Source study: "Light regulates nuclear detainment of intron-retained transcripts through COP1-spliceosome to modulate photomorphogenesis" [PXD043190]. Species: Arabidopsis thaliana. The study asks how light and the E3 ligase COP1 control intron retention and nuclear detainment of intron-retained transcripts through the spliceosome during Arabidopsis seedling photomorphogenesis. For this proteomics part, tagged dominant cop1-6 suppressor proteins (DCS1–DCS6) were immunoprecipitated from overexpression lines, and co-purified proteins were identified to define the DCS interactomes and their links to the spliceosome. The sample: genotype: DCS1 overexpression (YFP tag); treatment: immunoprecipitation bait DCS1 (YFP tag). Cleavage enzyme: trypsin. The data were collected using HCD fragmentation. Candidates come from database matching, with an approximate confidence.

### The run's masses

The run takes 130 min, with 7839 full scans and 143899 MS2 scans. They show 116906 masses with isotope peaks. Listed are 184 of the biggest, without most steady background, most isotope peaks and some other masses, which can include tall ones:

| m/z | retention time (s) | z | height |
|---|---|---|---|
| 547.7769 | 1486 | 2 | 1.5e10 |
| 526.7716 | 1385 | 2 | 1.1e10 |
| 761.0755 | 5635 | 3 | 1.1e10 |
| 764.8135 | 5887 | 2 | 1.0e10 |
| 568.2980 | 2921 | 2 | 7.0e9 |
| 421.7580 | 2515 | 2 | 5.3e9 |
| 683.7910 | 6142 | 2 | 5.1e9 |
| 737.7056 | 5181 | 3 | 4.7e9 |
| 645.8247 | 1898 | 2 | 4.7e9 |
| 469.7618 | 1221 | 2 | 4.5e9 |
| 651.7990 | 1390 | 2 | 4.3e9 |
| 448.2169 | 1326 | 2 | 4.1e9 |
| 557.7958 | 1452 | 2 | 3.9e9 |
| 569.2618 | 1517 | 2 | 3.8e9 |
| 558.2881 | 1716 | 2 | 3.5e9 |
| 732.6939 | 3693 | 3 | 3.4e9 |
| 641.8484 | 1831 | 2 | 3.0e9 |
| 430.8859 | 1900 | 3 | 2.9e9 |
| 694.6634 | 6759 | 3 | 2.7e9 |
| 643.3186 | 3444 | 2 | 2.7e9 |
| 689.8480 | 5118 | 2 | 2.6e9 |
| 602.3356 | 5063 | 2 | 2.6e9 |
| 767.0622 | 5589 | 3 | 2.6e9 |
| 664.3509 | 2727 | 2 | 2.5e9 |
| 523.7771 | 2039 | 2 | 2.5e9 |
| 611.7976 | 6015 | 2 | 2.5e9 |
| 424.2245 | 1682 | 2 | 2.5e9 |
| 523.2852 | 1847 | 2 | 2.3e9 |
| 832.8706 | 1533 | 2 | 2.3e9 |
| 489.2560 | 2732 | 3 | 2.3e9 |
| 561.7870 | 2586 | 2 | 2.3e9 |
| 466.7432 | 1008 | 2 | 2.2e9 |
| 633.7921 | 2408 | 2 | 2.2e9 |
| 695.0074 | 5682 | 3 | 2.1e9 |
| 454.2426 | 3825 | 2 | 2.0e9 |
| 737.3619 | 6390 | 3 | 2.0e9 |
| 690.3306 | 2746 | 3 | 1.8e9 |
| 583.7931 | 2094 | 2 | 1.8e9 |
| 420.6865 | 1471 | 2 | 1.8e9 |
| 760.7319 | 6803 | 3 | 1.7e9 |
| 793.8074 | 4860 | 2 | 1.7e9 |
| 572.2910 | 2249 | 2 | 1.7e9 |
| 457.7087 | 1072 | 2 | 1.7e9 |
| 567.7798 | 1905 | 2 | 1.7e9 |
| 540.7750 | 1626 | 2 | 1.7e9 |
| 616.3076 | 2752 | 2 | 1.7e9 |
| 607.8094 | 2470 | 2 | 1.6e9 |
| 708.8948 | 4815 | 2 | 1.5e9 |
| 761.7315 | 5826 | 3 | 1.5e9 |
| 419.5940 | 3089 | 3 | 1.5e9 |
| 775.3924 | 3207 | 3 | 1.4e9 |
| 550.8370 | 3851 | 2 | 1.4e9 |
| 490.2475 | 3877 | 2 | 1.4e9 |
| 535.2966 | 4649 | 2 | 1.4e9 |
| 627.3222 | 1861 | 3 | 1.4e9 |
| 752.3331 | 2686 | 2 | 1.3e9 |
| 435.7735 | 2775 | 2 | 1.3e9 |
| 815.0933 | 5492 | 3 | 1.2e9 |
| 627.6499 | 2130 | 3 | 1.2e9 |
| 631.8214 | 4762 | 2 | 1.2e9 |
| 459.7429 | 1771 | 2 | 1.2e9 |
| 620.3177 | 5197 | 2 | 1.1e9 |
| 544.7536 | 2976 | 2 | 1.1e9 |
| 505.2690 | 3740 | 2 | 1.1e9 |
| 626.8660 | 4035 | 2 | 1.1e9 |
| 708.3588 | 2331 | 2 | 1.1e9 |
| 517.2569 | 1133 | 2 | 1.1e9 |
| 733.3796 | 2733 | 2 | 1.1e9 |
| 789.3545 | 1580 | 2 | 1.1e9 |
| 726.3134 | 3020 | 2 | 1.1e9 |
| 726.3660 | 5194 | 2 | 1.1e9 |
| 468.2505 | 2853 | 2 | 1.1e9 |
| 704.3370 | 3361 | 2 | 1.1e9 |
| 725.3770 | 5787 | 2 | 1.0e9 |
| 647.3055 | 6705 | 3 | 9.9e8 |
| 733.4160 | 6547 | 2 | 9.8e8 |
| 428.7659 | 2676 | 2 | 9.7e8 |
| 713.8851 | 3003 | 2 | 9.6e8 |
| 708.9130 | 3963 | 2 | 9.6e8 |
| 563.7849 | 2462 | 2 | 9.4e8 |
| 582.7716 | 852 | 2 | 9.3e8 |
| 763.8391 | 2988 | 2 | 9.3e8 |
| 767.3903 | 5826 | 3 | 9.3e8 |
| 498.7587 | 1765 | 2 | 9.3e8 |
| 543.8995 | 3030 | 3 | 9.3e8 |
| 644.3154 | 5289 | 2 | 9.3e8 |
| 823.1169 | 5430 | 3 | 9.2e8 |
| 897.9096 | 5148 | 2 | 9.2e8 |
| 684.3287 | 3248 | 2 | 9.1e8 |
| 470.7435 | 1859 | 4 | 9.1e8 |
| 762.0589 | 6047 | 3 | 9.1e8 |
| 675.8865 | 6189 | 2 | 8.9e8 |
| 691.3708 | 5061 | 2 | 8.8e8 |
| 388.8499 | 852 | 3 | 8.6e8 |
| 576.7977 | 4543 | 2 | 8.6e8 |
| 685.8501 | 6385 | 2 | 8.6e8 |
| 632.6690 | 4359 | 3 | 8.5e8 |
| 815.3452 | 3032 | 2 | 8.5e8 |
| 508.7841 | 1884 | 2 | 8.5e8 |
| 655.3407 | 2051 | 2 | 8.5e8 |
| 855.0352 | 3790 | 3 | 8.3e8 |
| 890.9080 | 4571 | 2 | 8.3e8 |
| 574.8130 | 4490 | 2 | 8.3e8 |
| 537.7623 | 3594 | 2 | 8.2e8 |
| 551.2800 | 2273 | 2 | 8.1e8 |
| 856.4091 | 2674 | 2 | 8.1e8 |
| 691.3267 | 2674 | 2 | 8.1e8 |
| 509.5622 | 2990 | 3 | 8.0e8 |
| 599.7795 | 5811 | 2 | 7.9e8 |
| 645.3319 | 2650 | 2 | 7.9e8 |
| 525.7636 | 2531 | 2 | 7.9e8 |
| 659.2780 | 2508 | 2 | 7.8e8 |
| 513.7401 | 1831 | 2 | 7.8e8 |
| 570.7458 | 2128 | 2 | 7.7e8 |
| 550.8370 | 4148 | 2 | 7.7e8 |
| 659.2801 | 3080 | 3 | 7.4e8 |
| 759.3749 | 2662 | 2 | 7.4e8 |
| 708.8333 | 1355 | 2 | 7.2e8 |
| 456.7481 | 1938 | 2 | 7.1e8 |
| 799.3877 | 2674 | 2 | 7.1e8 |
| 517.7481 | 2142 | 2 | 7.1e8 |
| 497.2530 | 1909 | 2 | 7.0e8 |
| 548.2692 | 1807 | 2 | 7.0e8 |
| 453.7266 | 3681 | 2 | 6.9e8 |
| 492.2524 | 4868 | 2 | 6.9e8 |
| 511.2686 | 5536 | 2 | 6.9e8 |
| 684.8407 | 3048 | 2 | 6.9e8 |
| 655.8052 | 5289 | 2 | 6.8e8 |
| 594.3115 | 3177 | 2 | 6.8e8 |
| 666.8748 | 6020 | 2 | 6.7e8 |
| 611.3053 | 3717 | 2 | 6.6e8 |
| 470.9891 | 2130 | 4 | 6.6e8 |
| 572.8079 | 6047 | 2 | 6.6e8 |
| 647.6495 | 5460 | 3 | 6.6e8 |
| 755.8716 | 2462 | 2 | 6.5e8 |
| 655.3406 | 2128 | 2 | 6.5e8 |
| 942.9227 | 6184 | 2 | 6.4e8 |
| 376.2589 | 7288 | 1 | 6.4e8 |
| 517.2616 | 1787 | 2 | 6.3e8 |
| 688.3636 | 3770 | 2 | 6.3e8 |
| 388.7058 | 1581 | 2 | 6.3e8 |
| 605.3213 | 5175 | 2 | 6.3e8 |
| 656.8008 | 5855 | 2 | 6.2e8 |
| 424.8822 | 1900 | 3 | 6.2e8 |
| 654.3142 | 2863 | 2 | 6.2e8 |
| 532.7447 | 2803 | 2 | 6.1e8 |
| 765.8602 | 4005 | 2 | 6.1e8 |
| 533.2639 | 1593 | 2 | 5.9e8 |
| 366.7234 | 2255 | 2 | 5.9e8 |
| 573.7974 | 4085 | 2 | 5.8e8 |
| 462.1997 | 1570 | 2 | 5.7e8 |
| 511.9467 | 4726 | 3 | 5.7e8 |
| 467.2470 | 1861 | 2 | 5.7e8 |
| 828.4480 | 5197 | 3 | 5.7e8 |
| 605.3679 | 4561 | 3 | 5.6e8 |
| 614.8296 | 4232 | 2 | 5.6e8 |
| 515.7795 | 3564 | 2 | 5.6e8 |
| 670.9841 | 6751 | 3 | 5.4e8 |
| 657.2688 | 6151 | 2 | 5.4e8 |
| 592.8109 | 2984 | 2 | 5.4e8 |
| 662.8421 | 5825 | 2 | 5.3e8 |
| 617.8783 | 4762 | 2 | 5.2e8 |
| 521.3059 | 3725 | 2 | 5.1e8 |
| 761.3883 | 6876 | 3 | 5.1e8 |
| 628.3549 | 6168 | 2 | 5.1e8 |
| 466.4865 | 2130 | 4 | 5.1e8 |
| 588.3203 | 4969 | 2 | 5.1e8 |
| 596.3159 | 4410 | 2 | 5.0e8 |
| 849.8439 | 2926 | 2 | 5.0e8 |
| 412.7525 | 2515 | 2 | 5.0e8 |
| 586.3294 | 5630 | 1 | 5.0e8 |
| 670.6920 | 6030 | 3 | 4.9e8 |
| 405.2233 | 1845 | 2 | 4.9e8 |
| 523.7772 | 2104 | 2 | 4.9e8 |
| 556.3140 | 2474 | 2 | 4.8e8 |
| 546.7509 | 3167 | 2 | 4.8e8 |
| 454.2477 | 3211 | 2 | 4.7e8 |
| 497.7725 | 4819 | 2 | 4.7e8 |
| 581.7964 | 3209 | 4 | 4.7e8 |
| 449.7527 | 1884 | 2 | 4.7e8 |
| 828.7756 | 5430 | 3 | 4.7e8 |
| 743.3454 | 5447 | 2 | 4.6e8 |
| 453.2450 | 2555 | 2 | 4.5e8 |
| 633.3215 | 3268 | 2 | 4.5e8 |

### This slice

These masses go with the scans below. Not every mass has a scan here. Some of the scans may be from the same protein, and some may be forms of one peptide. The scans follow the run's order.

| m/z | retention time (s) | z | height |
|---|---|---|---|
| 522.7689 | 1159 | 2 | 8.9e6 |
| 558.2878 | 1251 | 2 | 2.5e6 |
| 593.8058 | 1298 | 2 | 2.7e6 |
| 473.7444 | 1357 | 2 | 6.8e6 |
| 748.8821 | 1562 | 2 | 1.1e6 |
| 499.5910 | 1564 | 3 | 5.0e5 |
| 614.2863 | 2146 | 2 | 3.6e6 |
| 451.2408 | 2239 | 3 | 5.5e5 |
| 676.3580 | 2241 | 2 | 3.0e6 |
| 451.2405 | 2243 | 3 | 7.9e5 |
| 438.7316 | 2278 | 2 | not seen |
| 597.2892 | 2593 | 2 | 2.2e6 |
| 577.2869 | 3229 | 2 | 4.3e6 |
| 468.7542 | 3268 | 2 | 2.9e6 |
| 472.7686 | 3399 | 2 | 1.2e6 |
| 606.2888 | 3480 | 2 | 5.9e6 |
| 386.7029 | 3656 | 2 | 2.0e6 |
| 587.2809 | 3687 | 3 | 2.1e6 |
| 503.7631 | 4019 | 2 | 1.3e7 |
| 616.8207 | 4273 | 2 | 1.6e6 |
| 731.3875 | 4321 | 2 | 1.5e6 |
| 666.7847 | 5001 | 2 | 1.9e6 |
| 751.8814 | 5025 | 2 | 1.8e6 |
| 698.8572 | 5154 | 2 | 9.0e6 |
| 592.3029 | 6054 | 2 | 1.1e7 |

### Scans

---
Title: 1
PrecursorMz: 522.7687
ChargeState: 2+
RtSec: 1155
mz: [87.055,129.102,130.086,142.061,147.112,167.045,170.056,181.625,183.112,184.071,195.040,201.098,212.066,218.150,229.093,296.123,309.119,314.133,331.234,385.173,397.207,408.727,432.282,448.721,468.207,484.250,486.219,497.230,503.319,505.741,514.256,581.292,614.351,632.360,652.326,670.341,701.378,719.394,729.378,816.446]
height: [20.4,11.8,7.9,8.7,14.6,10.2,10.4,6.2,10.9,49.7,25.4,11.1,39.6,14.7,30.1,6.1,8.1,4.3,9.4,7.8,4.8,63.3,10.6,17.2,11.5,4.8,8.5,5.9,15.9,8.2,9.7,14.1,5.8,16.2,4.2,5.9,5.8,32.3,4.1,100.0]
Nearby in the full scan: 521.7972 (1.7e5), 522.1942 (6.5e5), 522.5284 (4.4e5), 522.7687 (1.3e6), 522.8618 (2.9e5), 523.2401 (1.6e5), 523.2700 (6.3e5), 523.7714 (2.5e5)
Top candidate: NNPSEATIAK
Confidence in the match: firm, 99%
What each peak is: [(147.11, "y1"), (218.15, "y2"), (331.23, "y3"), (432.28, "y4"), (503.32, "y5"), (632.36, "y6"), (719.39, "y7"), (816.45, "y8"), (408.73, "y8++"), (229.09, "b2"), (129.10, "y1-H2O"), (130.09, "y1-NH3"), (614.35, "y6-H2O"), (701.38, "y7-H2O"), (212.07, "b2-NH3"), (309.12, "b3-NH3"), (87.06, "a1"), (201.10, "a2"), (514.26, "parent-NH3++"), (296.12, "PSE-H2O internal"), (314.13, "PSE internal"), (385.17, "PSEA internal"), (486.22, "PSEAT internal")]

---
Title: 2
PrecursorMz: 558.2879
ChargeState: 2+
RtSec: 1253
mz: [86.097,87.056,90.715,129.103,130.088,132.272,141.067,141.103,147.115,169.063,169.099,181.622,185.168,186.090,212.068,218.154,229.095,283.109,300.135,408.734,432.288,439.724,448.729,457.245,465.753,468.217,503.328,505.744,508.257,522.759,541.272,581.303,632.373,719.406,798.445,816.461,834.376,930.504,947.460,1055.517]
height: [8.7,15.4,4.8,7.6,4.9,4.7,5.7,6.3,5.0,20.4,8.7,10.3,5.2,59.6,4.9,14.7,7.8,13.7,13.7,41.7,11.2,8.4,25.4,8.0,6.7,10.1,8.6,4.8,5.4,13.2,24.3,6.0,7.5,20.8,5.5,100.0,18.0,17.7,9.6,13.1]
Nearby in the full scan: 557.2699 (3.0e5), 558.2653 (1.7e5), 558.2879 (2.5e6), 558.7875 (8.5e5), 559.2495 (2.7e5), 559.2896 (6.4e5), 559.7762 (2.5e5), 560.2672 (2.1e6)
Relative to scan 1, the neutral mass is about 71.04 Da heavier. Recurring here: that scan's y1, y2, y4, y5, y6, y7, y8 and y8++. Moved by the same mass: scan 1's b2 to 300.14 (b3 here).
Top candidate: ANNPSEATIAK
Confidence in the match: firm, 99%
What each peak is: [(147.12, "y1"), (218.15, "y2"), (432.29, "y4"), (503.33, "y5"), (632.37, "y6"), (719.41, "y7"), (816.46, "y8"), (408.73, "y8++"), (930.50, "y9"), (465.75, "y9++"), (186.09, "b2"), (300.14, "b3"), (129.10, "y1-H2O"), (130.09, "y1-NH3"), (798.45, "y8-H2O"), (457.25, "y9-NH3++"), (169.06, "b2-NH3"), (283.11, "b3-NH3"), (229.10, "NN internal"), (86.10, "imm(L/I)"), (87.06, "imm(N)")]

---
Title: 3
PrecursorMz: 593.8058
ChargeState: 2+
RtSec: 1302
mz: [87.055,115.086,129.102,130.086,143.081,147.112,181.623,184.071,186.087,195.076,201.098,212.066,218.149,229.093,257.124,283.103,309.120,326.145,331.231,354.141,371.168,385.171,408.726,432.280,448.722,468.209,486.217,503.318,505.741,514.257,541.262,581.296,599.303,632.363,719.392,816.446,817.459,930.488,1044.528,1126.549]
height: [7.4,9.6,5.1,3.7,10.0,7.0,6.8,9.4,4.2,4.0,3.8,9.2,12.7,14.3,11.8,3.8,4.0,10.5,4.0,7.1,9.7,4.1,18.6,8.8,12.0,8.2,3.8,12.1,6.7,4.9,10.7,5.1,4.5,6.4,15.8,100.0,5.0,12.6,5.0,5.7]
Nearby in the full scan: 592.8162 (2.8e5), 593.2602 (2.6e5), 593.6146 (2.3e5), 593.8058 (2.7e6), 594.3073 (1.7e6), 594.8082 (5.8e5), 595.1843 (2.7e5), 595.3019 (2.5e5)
Compared with scan 2, this peptide measures about 71.04 Da heavier. Shared peaks include scan 2's y2, y4, y5, y6, y7, y8, y8++ and y9. Shifted by that mass: that scan's b2 to 257.12 (b3 here), b3 to 371.17 (b4 here).
Top candidate: AANNPSEATIAK
Confidence in the match: firm, 99%
What each peak is: [(147.11, "y1"), (218.15, "y2"), (331.23, "y3"), (432.28, "y4"), (503.32, "y5"), (632.36, "y6"), (719.39, "y7"), (816.45, "y8"), (408.73, "y8++"), (930.49, "y9"), (1044.53, "y10"), (143.08, "b2"), (257.12, "b3"), (371.17, "b4"), (129.10, "y1-H2O"), (130.09, "y1-NH3"), (514.26, "y10-NH3++"), (354.14, "b4-NH3"), (115.09, "a2"), (186.09, "AN internal"), (201.10, "NN-CO internal"), (229.09, "NN internal"), (326.15, "NNP internal"), (385.17, "PSEA internal"), (486.22, "PSEAT internal"), (599.30, "PSEATI internal"), (87.06, "imm(N)")]

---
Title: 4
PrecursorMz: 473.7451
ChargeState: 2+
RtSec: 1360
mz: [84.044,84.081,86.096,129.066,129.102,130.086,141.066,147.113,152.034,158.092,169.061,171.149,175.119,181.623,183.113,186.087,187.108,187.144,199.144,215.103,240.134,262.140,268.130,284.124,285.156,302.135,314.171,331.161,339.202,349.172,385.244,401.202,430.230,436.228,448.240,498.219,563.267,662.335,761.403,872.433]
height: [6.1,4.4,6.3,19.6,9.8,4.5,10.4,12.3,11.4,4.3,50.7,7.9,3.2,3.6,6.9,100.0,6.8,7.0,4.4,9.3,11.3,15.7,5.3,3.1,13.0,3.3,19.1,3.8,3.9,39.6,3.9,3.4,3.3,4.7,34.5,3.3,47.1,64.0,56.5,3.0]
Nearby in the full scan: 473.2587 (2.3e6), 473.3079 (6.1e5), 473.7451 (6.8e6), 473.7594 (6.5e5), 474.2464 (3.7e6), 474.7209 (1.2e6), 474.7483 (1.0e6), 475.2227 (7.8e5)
Top candidate: GQVVDVSDK
Confidence in the match: firm, 99%
What each peak is: [(147.11, "y1"), (262.14, "y2"), (349.17, "y3"), (448.24, "y4"), (563.27, "y5"), (662.34, "y6"), (761.40, "y7"), (186.09, "b2"), (285.16, "b3"), (129.10, "y1-H2O"), (130.09, "y1-NH3"), (331.16, "y3-H2O"), (430.23, "y4-H2O"), (872.43, "y8-NH3"), (436.23, "y8-H2O++"), (169.06, "b2-NH3"), (268.13, "b3-NH3"), (158.09, "a2"), (171.15, "VV-CO internal"), (187.11, "VS internal"), (199.14, "VV internal"), (215.10, "VD internal"), (284.12, "DVS-H2O internal"), (302.14, "DVS internal"), (314.17, "VVD internal"), (401.20, "VDVS internal"), (84.04, "imm(Q-NH3)"), (84.08, "imm(K-NH3)")]

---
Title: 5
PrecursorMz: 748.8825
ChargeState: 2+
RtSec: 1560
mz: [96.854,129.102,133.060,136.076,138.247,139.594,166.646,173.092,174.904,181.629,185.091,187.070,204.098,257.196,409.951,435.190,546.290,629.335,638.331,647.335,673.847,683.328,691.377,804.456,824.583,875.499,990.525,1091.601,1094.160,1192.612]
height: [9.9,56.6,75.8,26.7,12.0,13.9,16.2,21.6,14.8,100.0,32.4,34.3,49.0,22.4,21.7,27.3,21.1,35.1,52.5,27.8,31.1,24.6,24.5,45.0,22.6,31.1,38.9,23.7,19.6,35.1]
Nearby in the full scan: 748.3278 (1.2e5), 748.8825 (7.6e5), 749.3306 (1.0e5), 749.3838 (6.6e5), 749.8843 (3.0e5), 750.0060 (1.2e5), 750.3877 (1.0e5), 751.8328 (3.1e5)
Top candidate: KKPSSYIADTTTAN
Confidence in the match: firm, 99%
What each peak is: [(133.06, "y1"), (204.10, "y2"), (257.20, "b2"), (691.38, "b6"), (804.46, "b7"), (875.50, "b8"), (990.53, "b9"), (546.29, "b10++"), (1192.61, "b11"), (647.34, "b12++"), (187.07, "y2-NH3"), (638.33, "b12-H2O++"), (673.85, "b13-H2O++"), (173.09, "TA internal"), (185.09, "PS internal"), (435.19, "PSSY internal"), (136.08, "imm(Y)")]

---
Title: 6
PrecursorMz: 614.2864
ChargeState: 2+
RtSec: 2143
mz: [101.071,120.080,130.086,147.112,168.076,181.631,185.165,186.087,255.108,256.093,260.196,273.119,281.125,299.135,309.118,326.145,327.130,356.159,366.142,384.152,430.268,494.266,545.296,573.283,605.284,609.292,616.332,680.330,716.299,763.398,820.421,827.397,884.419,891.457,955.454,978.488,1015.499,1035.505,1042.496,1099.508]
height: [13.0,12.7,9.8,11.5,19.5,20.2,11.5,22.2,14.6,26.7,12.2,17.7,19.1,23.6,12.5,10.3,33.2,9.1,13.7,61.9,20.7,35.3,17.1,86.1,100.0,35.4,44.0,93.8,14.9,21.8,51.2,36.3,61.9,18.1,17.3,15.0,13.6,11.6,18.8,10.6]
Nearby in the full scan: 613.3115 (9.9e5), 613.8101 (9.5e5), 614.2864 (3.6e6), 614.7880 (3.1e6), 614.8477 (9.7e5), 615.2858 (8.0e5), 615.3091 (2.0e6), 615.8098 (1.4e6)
Top candidate: QGSAGFADSM(+15.99)LK
Confidence in the match: firm, 99%
What each peak is: [(147.11, "y1"), (260.20, "y2"), (494.27, "y4"), (609.29, "y5"), (680.33, "y6"), (827.40, "y7"), (884.42, "y8"), (955.45, "y9"), (1042.50, "y10"), (1099.51, "y11"), (186.09, "b2"), (273.12, "b3"), (130.09, "y1-NH3"), (430.27, "y4-CH4SO"), (545.30, "y5-CH4SO"), (616.33, "y6-CH4SO"), (763.40, "y7-CH4SO"), (820.42, "y8-CH4SO"), (891.46, "y9-CH4SO"), (978.49, "y10-CH4SO"), (1035.51, "y11-CH4SO"), (168.08, "b2-H2O"), (255.11, "b3-H2O"), (256.09, "b3-NH3"), (326.15, "b4-H2O"), (327.13, "b4-NH3"), (384.15, "b5-NH3"), (716.30, "b8-H2O"), (101.07, "a1"), (605.28, "parent-H2O++"), (120.08, "imm(F)")]

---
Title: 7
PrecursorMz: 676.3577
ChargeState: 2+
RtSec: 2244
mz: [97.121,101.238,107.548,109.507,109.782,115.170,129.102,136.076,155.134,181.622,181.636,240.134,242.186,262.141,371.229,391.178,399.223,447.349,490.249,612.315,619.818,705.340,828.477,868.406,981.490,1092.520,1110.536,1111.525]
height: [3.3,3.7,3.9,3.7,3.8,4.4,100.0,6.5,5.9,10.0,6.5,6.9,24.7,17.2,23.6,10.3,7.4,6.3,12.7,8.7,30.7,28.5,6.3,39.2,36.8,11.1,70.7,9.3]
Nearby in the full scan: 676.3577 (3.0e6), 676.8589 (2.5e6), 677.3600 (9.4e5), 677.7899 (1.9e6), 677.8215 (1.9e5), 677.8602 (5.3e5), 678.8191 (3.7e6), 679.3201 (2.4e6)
Top candidate: LKELYSQVEDK
Confidence in the match: firm, 99%
What each peak is: [(262.14, "y2"), (391.18, "y3"), (490.25, "y4"), (705.34, "y6"), (868.41, "y7"), (981.49, "y8"), (1110.54, "y9"), (619.82, "y10++"), (242.19, "b2"), (371.23, "b3"), (129.10, "y1-H2O"), (1092.52, "y9-H2O"), (136.08, "imm(Y)")]

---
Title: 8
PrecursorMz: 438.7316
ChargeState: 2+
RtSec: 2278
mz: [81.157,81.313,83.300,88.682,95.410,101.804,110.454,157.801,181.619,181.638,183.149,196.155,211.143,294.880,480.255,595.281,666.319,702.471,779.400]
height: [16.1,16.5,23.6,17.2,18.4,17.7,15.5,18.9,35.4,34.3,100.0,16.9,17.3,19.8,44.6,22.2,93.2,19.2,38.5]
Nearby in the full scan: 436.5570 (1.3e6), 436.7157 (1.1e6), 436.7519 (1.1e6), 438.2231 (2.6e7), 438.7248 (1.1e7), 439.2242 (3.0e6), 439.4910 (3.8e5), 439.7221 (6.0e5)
Top candidate: PIADTFGR
Confidence in the match: firm, 99%
What each peak is: [(480.26, "y4"), (595.28, "y5"), (666.32, "y6"), (779.40, "y7"), (211.14, "b2"), (183.15, "a2")]

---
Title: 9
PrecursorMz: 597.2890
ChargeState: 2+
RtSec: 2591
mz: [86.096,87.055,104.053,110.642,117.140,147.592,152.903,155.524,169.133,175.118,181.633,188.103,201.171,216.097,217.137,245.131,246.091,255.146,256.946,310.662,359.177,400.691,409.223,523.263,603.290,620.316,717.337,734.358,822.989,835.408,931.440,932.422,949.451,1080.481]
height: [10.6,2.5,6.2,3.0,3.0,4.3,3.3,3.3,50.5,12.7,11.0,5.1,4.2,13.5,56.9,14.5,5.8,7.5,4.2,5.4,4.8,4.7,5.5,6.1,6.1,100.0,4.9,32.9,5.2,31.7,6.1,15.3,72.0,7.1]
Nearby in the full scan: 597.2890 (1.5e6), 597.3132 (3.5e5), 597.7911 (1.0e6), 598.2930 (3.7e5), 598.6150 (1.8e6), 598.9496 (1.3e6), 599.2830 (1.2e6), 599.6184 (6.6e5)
Top candidate: LMNTNPNSFR
Confidence in the match: firm, 99%
What each peak is: [(175.12, "y1"), (409.22, "y3"), (523.26, "y4"), (620.32, "y5"), (310.66, "y5++"), (734.36, "y6"), (835.41, "y7"), (949.45, "y8"), (1080.48, "y9"), (245.13, "b2"), (359.18, "b3"), (603.29, "y5-NH3"), (717.34, "y6-NH3"), (931.44, "y8-H2O"), (932.42, "y8-NH3"), (217.14, "a2"), (188.10, "NT-CO internal"), (216.10, "NT internal"), (246.09, "MN internal"), (86.10, "imm(L/I)"), (87.06, "imm(N)"), (104.05, "imm(M)")]

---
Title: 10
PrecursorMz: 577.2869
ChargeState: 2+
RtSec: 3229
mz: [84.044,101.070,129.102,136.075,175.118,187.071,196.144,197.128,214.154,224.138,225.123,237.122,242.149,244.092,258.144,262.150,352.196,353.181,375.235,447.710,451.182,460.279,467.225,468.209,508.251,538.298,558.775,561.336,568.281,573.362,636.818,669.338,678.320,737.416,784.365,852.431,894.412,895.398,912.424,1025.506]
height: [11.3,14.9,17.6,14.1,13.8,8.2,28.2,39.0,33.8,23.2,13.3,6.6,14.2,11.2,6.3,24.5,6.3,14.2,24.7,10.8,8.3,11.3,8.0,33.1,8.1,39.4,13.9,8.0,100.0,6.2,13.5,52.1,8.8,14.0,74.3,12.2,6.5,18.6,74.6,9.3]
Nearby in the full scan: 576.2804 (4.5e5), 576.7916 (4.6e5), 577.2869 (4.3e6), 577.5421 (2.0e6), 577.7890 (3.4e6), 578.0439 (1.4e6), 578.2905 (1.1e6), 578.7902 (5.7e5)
Top candidate: QLQDMYLSR
Confidence in the match: firm, 99%
What each peak is: [(175.12, "y1"), (262.15, "y2"), (375.24, "y3"), (538.30, "y4"), (669.34, "y5"), (784.37, "y6"), (912.42, "y7"), (1025.51, "y8"), (242.15, "b2"), (894.41, "y7-H2O"), (895.40, "y7-NH3"), (447.71, "y7-H2O++"), (224.14, "b2-H2O"), (225.12, "b2-NH3"), (352.20, "b3-H2O"), (353.18, "b3-NH3"), (467.23, "b4-H2O"), (468.21, "b4-NH3"), (101.07, "a1"), (214.15, "a2"), (568.28, "parent-H2O++"), (244.09, "QD internal"), (84.04, "imm(Q-NH3)"), (136.08, "imm(Y)")]

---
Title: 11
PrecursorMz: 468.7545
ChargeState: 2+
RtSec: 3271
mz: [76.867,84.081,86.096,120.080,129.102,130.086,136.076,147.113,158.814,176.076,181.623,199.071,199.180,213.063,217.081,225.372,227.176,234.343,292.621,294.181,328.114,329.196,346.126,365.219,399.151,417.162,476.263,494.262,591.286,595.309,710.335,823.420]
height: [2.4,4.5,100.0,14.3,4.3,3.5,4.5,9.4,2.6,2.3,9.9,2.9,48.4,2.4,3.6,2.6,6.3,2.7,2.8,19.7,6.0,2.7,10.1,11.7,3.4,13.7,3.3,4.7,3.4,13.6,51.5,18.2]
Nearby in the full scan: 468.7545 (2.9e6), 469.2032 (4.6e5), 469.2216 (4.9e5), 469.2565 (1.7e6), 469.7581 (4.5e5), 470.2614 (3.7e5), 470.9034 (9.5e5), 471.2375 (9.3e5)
Top candidate: LLDTEAFK
Confidence in the match: firm, 99%
What each peak is: [(147.11, "y1"), (294.18, "y2"), (365.22, "y3"), (494.26, "y4"), (595.31, "y5"), (710.34, "y6"), (823.42, "y7"), (227.18, "b2"), (129.10, "y1-H2O"), (130.09, "y1-NH3"), (199.18, "a2"), (199.07, "DT-H2O internal"), (217.08, "DT internal"), (328.11, "DTE-H2O internal"), (346.13, "DTE internal"), (417.16, "DTEA internal"), (84.08, "imm(K-NH3)"), (86.10, "imm(L/I)"), (120.08, "imm(F)")]

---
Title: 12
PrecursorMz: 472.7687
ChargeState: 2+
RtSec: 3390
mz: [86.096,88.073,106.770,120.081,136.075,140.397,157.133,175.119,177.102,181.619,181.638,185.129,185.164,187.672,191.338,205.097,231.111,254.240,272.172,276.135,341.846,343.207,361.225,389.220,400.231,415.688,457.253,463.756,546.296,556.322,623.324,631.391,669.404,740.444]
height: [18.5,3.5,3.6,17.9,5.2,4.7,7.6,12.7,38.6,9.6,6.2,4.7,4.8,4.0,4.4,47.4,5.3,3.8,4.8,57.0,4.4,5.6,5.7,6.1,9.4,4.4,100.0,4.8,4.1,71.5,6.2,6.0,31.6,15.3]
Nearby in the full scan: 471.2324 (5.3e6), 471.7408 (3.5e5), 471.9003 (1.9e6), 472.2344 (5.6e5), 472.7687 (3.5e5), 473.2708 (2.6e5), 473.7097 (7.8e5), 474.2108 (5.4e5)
Top candidate: GFALVGGPAR
Confidence in the match: firm, 99%
What each peak is: [(175.12, "y1"), (343.21, "y3"), (400.23, "y4"), (457.25, "y5"), (556.32, "y6"), (669.40, "y7"), (740.44, "y8"), (205.10, "b2"), (276.14, "b3"), (389.22, "b4"), (177.10, "a2"), (361.23, "a4"), (157.13, "AL-CO internal"), (185.13, "AL internal"), (86.10, "imm(L/I)"), (120.08, "imm(F)")]

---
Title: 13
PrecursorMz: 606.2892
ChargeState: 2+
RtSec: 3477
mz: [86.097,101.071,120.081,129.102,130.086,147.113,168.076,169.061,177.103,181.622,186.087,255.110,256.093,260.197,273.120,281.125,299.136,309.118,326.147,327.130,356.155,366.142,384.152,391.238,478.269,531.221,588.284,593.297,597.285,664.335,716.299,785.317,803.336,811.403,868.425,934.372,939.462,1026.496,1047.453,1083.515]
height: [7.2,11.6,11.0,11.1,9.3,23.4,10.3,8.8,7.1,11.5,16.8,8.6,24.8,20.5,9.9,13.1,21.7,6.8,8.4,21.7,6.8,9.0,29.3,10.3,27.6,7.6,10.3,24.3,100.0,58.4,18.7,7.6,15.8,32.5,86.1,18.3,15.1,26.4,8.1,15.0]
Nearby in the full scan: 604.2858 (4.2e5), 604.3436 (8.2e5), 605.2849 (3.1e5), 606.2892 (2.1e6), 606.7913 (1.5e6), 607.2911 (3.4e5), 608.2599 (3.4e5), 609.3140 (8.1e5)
Compared with scan 6, this peptide measures about 15.99 Da lighter. Shared peaks include that scan's b2, b3, y1 and y2. Moved by the same mass: that scan's y4 to 478.27, y5 to 593.30, y6 to 664.34, y7 to 811.40, y8 to 868.43.
Top candidate: QGSAGFADSMLK
Confidence in the match: firm, 99%
What each peak is: [(147.11, "y1"), (260.20, "y2"), (391.24, "y3"), (478.27, "y4"), (593.30, "y5"), (664.34, "y6"), (811.40, "y7"), (868.43, "y8"), (939.46, "y9"), (1026.50, "y10"), (1083.52, "y11"), (186.09, "b2"), (273.12, "b3"), (129.10, "y1-H2O"), (130.09, "y1-NH3"), (168.08, "b2-H2O"), (169.06, "b2-NH3"), (255.11, "b3-H2O"), (256.09, "b3-NH3"), (326.15, "b4-H2O"), (327.13, "b4-NH3"), (384.15, "b5-NH3"), (531.22, "b6-NH3"), (716.30, "b8-H2O"), (803.34, "b9-H2O"), (934.37, "b10-H2O"), (1047.45, "b11-H2O"), (101.07, "a1"), (597.29, "parent-H2O++"), (86.10, "imm(L/I)"), (120.08, "imm(F)")]

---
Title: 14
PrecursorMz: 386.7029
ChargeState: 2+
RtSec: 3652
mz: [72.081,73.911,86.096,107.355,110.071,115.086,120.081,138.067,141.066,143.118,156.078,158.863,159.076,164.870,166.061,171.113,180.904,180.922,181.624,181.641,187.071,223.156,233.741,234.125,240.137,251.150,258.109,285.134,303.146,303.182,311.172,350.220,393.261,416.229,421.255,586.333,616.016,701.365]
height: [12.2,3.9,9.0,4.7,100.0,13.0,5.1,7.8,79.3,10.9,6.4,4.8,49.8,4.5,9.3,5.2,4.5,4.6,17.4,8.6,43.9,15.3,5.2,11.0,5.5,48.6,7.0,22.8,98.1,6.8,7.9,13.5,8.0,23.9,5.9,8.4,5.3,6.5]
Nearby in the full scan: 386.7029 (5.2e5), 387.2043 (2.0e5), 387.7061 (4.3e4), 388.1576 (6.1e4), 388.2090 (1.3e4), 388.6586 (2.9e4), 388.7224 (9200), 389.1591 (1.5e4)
Top candidate: ADAVLHF
Confidence in the match: firm, 98%
What each peak is: [(303.15, "y2"), (416.23, "y3"), (586.33, "y5"), (701.37, "y6"), (187.07, "b2"), (258.11, "b3"), (285.13, "y2-H2O"), (159.08, "a2"), (143.12, "AV-CO internal"), (171.11, "AV internal"), (223.16, "LH-CO internal"), (251.15, "LH internal"), (350.22, "VLH internal"), (421.26, "AVLH internal"), (72.08, "imm(V)"), (86.10, "imm(L/I)"), (110.07, "imm(H)"), (120.08, "imm(F)")]

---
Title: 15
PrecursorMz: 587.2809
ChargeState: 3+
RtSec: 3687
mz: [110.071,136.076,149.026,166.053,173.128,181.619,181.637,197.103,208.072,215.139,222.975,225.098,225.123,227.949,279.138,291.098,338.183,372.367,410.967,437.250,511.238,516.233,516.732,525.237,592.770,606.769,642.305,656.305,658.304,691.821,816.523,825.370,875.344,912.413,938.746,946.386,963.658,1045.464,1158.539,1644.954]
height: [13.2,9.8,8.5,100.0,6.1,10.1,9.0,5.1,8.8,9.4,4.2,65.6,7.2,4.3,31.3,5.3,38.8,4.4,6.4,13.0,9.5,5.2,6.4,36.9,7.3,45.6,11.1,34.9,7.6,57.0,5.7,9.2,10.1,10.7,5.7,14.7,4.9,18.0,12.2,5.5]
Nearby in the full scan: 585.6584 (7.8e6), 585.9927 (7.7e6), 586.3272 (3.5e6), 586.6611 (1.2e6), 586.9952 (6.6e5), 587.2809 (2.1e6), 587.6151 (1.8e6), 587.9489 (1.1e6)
Top candidate: SHIVTGDDSHYVAVIM(+15.99)
Confidence in the match: firm, 99%
What each peak is: [(166.05, "y1"), (279.14, "y2"), (225.10, "b2"), (338.18, "b3"), (437.25, "b4"), (825.37, "b8"), (912.41, "b9"), (525.24, "b10++"), (606.77, "b11++"), (656.31, "b12++"), (691.82, "b13++"), (215.14, "y2-CH4SO"), (1158.54, "y11-CH4SO"), (516.23, "b10-H2O++"), (197.10, "a2"), (110.07, "imm(H)"), (136.08, "imm(Y)"), (516.73, "b10-H2O++ iso1")]

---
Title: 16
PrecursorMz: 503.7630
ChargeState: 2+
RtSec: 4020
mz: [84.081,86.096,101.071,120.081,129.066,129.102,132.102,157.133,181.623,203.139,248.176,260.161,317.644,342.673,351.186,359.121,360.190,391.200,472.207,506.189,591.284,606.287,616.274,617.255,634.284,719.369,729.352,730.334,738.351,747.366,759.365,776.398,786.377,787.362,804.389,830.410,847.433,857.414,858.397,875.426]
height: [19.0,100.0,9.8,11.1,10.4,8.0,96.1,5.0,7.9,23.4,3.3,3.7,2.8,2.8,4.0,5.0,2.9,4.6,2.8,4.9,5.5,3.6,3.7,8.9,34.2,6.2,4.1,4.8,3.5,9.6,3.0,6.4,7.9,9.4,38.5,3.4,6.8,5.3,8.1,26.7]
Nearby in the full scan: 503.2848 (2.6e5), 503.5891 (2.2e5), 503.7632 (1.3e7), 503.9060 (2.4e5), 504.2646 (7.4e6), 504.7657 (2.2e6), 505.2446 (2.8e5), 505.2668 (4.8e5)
Top candidate: KFDNELGAL
Confidence in the match: firm, 99%
What each peak is: [(132.10, "y1"), (203.14, "y2"), (260.16, "y3"), (391.20, "b3"), (634.28, "b5"), (317.64, "b5++"), (747.37, "b6"), (804.39, "b7"), (875.43, "b8"), (616.27, "b5-H2O"), (617.26, "b5-NH3"), (729.35, "b6-H2O"), (730.33, "b6-NH3"), (786.38, "b7-H2O"), (787.36, "b7-NH3"), (857.41, "b8-H2O"), (858.40, "b8-NH3"), (248.18, "a2"), (606.29, "a5"), (719.37, "a6"), (776.40, "a7"), (847.43, "a8"), (101.07, "GA-CO internal"), (129.07, "GA internal"), (359.12, "DNE internal"), (472.21, "DNEL internal"), (506.19, "FDNE internal"), (84.08, "imm(K-NH3)"), (86.10, "imm(L/I)"), (120.08, "imm(F)")]

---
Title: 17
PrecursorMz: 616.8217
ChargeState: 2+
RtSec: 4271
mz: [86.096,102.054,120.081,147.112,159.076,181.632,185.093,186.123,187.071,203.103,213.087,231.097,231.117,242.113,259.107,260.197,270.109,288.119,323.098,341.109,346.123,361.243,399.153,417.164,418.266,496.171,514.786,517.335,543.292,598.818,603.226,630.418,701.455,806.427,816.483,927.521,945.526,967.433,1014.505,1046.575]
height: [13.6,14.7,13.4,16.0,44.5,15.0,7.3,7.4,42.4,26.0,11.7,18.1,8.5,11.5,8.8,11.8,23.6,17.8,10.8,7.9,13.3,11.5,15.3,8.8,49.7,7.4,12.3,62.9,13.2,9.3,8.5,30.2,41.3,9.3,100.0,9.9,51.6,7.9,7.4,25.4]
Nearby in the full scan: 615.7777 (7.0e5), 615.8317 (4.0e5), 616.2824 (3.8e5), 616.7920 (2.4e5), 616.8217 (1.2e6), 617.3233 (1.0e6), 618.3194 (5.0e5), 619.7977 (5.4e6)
Top candidate: DATEDAIVGTLK
Confidence in the match: firm, 99%
What each peak is: [(147.11, "y1"), (260.20, "y2"), (361.24, "y3"), (418.27, "y4"), (517.34, "y5"), (630.42, "y6"), (701.46, "y7"), (816.48, "y8"), (945.53, "y9"), (1046.58, "y10"), (187.07, "b2"), (288.12, "b3"), (417.16, "b4"), (603.23, "b6"), (927.52, "y9-H2O"), (514.79, "y10-H2O++"), (270.11, "b3-H2O"), (399.15, "b4-H2O"), (159.08, "a2"), (203.10, "TE-CO internal"), (213.09, "TE-H2O internal"), (231.10, "TE internal"), (346.12, "TED internal"), (86.10, "imm(L/I)"), (102.05, "imm(E)")]

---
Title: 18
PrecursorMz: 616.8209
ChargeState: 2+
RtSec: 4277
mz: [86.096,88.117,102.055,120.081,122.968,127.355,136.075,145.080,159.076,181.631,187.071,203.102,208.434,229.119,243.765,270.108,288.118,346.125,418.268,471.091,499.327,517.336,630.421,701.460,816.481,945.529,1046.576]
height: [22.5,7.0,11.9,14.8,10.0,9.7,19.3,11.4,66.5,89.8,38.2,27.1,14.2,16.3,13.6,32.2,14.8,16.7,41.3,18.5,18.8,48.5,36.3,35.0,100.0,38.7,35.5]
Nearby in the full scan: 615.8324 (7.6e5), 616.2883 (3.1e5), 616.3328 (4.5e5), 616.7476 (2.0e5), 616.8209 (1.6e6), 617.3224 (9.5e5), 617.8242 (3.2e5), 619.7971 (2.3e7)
The same precursor as scan 17 and at about the same time. Recurring here: scan 17's b3, y4, y5, y6, y7, y8, y9 and y10.
Top candidate: DATEDAIVGTLK
Confidence in the match: firm, 99%
What each peak is: [(418.27, "y4"), (517.34, "y5"), (630.42, "y6"), (701.46, "y7"), (816.48, "y8"), (945.53, "y9"), (1046.58, "y10"), (187.07, "b2"), (288.12, "b3"), (499.33, "y5-H2O"), (270.11, "b3-H2O"), (159.08, "a2"), (346.13, "TED internal"), (86.10, "imm(L/I)"), (102.06, "imm(E)")]

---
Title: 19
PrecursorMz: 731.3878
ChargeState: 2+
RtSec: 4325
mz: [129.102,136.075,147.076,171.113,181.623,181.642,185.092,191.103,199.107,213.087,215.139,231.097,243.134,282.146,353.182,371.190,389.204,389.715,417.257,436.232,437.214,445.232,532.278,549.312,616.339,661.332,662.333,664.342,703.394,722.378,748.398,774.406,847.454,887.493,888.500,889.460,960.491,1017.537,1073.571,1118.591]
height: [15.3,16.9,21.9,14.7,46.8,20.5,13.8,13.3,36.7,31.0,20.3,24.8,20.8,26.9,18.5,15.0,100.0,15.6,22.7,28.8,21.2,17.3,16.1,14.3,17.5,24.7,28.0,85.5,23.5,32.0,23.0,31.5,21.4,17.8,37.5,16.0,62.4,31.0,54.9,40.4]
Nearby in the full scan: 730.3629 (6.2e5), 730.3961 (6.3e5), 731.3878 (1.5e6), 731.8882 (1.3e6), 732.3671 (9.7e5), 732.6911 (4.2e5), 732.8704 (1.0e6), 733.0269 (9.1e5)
Top candidate: NIHALDPQAIPTTA
Confidence in the match: firm, 99%
What each peak is: [(191.10, "y2"), (389.20, "y4"), (436.23, "b4"), (549.31, "b5"), (664.34, "b6"), (889.46, "b8"), (445.23, "b8++"), (960.49, "b9"), (1073.57, "b10"), (371.19, "y4-H2O"), (722.38, "parent-H2O++"), (437.21, "HALD internal")]

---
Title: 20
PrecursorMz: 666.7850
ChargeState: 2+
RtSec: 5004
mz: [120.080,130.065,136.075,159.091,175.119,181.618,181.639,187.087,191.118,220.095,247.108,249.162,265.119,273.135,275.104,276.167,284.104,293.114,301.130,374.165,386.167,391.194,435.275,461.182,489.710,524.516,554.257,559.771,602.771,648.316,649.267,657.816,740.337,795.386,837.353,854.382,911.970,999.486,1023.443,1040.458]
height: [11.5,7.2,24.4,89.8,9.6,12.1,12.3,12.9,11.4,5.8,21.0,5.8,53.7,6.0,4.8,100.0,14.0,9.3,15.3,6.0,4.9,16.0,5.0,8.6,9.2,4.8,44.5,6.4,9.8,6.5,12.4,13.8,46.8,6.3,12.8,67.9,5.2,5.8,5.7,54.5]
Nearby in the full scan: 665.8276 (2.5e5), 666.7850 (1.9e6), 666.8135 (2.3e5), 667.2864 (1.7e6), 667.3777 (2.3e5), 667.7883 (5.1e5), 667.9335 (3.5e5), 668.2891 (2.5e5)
Top candidate: EYWNWYDTR
Confidence in the match: firm, 99%
What each peak is: [(175.12, "y1"), (276.17, "y2"), (391.19, "y3"), (554.26, "y4"), (740.34, "y5"), (854.38, "y6"), (1040.46, "y7"), (293.11, "b2"), (374.17, "y3-NH3"), (837.35, "y6-NH3"), (275.10, "b2-H2O"), (461.18, "b3-H2O"), (265.12, "a2"), (273.14, "WN-CO internal"), (301.13, "WN internal"), (136.08, "imm(Y)"), (159.09, "imm(W)")]

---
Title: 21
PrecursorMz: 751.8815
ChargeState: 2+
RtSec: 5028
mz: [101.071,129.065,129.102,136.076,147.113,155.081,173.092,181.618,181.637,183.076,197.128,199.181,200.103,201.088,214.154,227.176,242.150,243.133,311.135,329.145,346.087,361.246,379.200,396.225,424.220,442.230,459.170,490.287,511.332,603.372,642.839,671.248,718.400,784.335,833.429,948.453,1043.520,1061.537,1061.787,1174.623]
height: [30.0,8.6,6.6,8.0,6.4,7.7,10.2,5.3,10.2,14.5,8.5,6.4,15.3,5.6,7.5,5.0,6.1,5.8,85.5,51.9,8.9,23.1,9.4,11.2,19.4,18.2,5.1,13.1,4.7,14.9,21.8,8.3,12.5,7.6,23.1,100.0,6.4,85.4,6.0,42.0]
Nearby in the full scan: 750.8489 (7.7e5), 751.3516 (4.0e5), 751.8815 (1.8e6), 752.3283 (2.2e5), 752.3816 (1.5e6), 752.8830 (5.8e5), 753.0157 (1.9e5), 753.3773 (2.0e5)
Top candidate: EAQLIDDDLETLK
Confidence in the match: firm, 99%
What each peak is: [(147.11, "y1"), (361.25, "y3"), (490.29, "y4"), (603.37, "y5"), (718.40, "y6"), (833.43, "y7"), (948.45, "y8"), (1061.54, "y9"), (1174.62, "y10"), (201.09, "b2"), (329.15, "b3"), (442.23, "b4"), (129.10, "y1-H2O"), (1043.52, "y9-H2O"), (642.84, "y11-H2O++"), (183.08, "b2-H2O"), (311.14, "b3-H2O"), (424.22, "b4-H2O"), (173.09, "a2"), (199.18, "LI-CO internal"), (200.10, "AQ internal"), (214.15, "QL-CO internal"), (227.18, "LI internal"), (242.15, "QL internal"), (243.13, "LE internal"), (346.09, "DDD internal"), (459.17, "IDDD internal"), (101.07, "imm(Q)")]

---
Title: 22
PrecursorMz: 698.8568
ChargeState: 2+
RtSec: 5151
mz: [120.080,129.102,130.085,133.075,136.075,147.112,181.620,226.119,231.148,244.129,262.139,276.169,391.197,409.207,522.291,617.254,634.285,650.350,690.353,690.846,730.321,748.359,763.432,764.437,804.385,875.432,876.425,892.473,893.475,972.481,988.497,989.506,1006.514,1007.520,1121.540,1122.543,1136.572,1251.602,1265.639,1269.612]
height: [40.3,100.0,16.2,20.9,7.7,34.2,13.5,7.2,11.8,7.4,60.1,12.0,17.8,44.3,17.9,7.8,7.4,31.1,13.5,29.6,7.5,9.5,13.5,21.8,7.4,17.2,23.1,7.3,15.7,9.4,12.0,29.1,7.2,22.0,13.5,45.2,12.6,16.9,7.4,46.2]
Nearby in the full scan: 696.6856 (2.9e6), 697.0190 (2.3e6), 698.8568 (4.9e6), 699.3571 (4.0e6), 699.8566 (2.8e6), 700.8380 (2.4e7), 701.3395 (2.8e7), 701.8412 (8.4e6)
Against scan 16, the neutral mass is about 390.19 Da heavier. The peaks in common include scan 16's b3, b5, b7 and b8. Moved by the same mass: scan 16's y1 to 522.29 (y4 here), y3 to 650.35 (y6 here).
Top candidate: KFDNELGALFDK
Confidence in the match: firm, 99%
What each peak is: [(147.11, "y1"), (262.14, "y2"), (409.21, "y3"), (522.29, "y4"), (650.35, "y6"), (763.43, "y7"), (892.47, "y8"), (1006.51, "y9"), (1121.54, "y10"), (276.17, "b2"), (391.20, "b3"), (634.29, "b5"), (804.39, "b7"), (875.43, "b8"), (988.50, "b9"), (129.10, "y1-H2O"), (130.09, "y1-NH3"), (244.13, "y2-H2O"), (617.25, "b5-NH3"), (120.08, "imm(F)")]

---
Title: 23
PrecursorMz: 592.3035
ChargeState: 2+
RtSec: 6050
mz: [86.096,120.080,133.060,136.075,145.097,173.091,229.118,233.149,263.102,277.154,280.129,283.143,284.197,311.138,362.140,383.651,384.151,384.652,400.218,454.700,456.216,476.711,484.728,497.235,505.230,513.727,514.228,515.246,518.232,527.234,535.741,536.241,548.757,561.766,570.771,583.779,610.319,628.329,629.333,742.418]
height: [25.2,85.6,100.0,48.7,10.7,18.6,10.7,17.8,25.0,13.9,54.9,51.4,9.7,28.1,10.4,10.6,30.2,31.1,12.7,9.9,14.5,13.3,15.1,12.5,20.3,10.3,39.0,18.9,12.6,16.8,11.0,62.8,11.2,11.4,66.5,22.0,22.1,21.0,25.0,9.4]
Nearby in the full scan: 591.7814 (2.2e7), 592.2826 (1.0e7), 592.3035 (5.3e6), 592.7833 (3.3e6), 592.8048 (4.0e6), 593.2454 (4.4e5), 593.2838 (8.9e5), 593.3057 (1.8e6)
Top candidate: LDTGAGLIYFN
Confidence in the match: firm, 99%
What each peak is: [(133.06, "y1"), (280.13, "y2"), (229.12, "b2"), (515.25, "b6"), (628.33, "b7"), (263.10, "y2-NH3"), (497.24, "b6-H2O"), (610.32, "b7-H2O"), (277.15, "IY internal"), (283.14, "YF-CO internal"), (284.20, "GLI internal"), (311.14, "YF internal"), (86.10, "imm(L/I)"), (120.08, "imm(F)"), (136.08, "imm(Y)")]

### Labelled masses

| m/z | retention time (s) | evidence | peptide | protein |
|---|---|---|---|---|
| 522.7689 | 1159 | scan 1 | NNPSEATIAK | CHLH |
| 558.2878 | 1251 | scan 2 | ANNPSEATIAK | CHLH |
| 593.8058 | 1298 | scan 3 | AANNPSEATIAK | CHLH |
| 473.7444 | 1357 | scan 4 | GQVVDVSDK | CHLH |
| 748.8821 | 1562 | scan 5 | KKPSSYIADTTTAN | CHLH |
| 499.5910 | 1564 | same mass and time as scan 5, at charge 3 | KKPSSYIADTTTAN | CHLH |
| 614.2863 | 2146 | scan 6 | QGSAGFADSM(+15.99)LK | CHLH |
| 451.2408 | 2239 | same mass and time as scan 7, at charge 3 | LKELYSQVEDK | CHLH |
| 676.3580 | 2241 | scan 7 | LKELYSQVEDK | CHLH |
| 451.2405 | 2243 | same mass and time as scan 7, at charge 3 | LKELYSQVEDK | CHLH |
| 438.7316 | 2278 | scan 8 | PIADTFGR | CHLH |
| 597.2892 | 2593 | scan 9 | LMNTNPNSFR | CHLH |
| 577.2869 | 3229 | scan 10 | QLQDMYLSR | CHLH |
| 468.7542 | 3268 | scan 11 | LLDTEAFK | APT1 |
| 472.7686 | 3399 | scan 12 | GFALVGGPAR | CHLH |
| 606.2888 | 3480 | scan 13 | QGSAGFADSMLK | CHLH |
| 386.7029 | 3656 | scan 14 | ADAVLHF | CHLH |
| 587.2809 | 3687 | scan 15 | SHIVTGDDSHYVAVIM(+15.99) | CHLH |
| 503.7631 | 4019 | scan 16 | KFDNELGAL | CRRSP55 |
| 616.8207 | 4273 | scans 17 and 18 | DATEDAIVGTLK | BRO1 |
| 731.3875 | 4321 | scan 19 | NIHALDPQAIPTTA | CHLH |
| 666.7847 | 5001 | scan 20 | EYWNWYDTR | CHLH |
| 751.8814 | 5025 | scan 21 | EAQLIDDDLETLK | BRO1 |
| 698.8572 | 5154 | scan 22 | KFDNELGALFDK | CRRSP55 |
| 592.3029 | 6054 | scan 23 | LDTGAGLIYFN | CRRSP55 |

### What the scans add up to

- Scans 1, 2, 3, 4, 5, 6, 7, 8, 9, 10, 12, 13, 14, 15, 19 and 20: 15 peptides of Magnesium-chelatase subunit ChlH, chloroplastic (CHLH, Q9FNB0). These scans cover residues 205-216, 301-309, 331-346, 391-400, 659-665, 701-712, 897-905, 987-1000, 1056-1063, 1168-1176, 1241-1254, 1331-1340 and 1365-1375 of its 1381 residues.
- Scans 16, 22 and 23: 3 peptides of Cysteine-rich repeat secretory protein 55 (CRRSP55, Q9LV60). These scans cover residues 130-140 and 151-162 of its 263 residues.
- Scans 17, 18 and 21: 2 peptides of Vacuolar-sorting protein BRO1 (BRO1, F4HXZ1). These scans cover residues 39-51 and 555-566 of its 846 residues.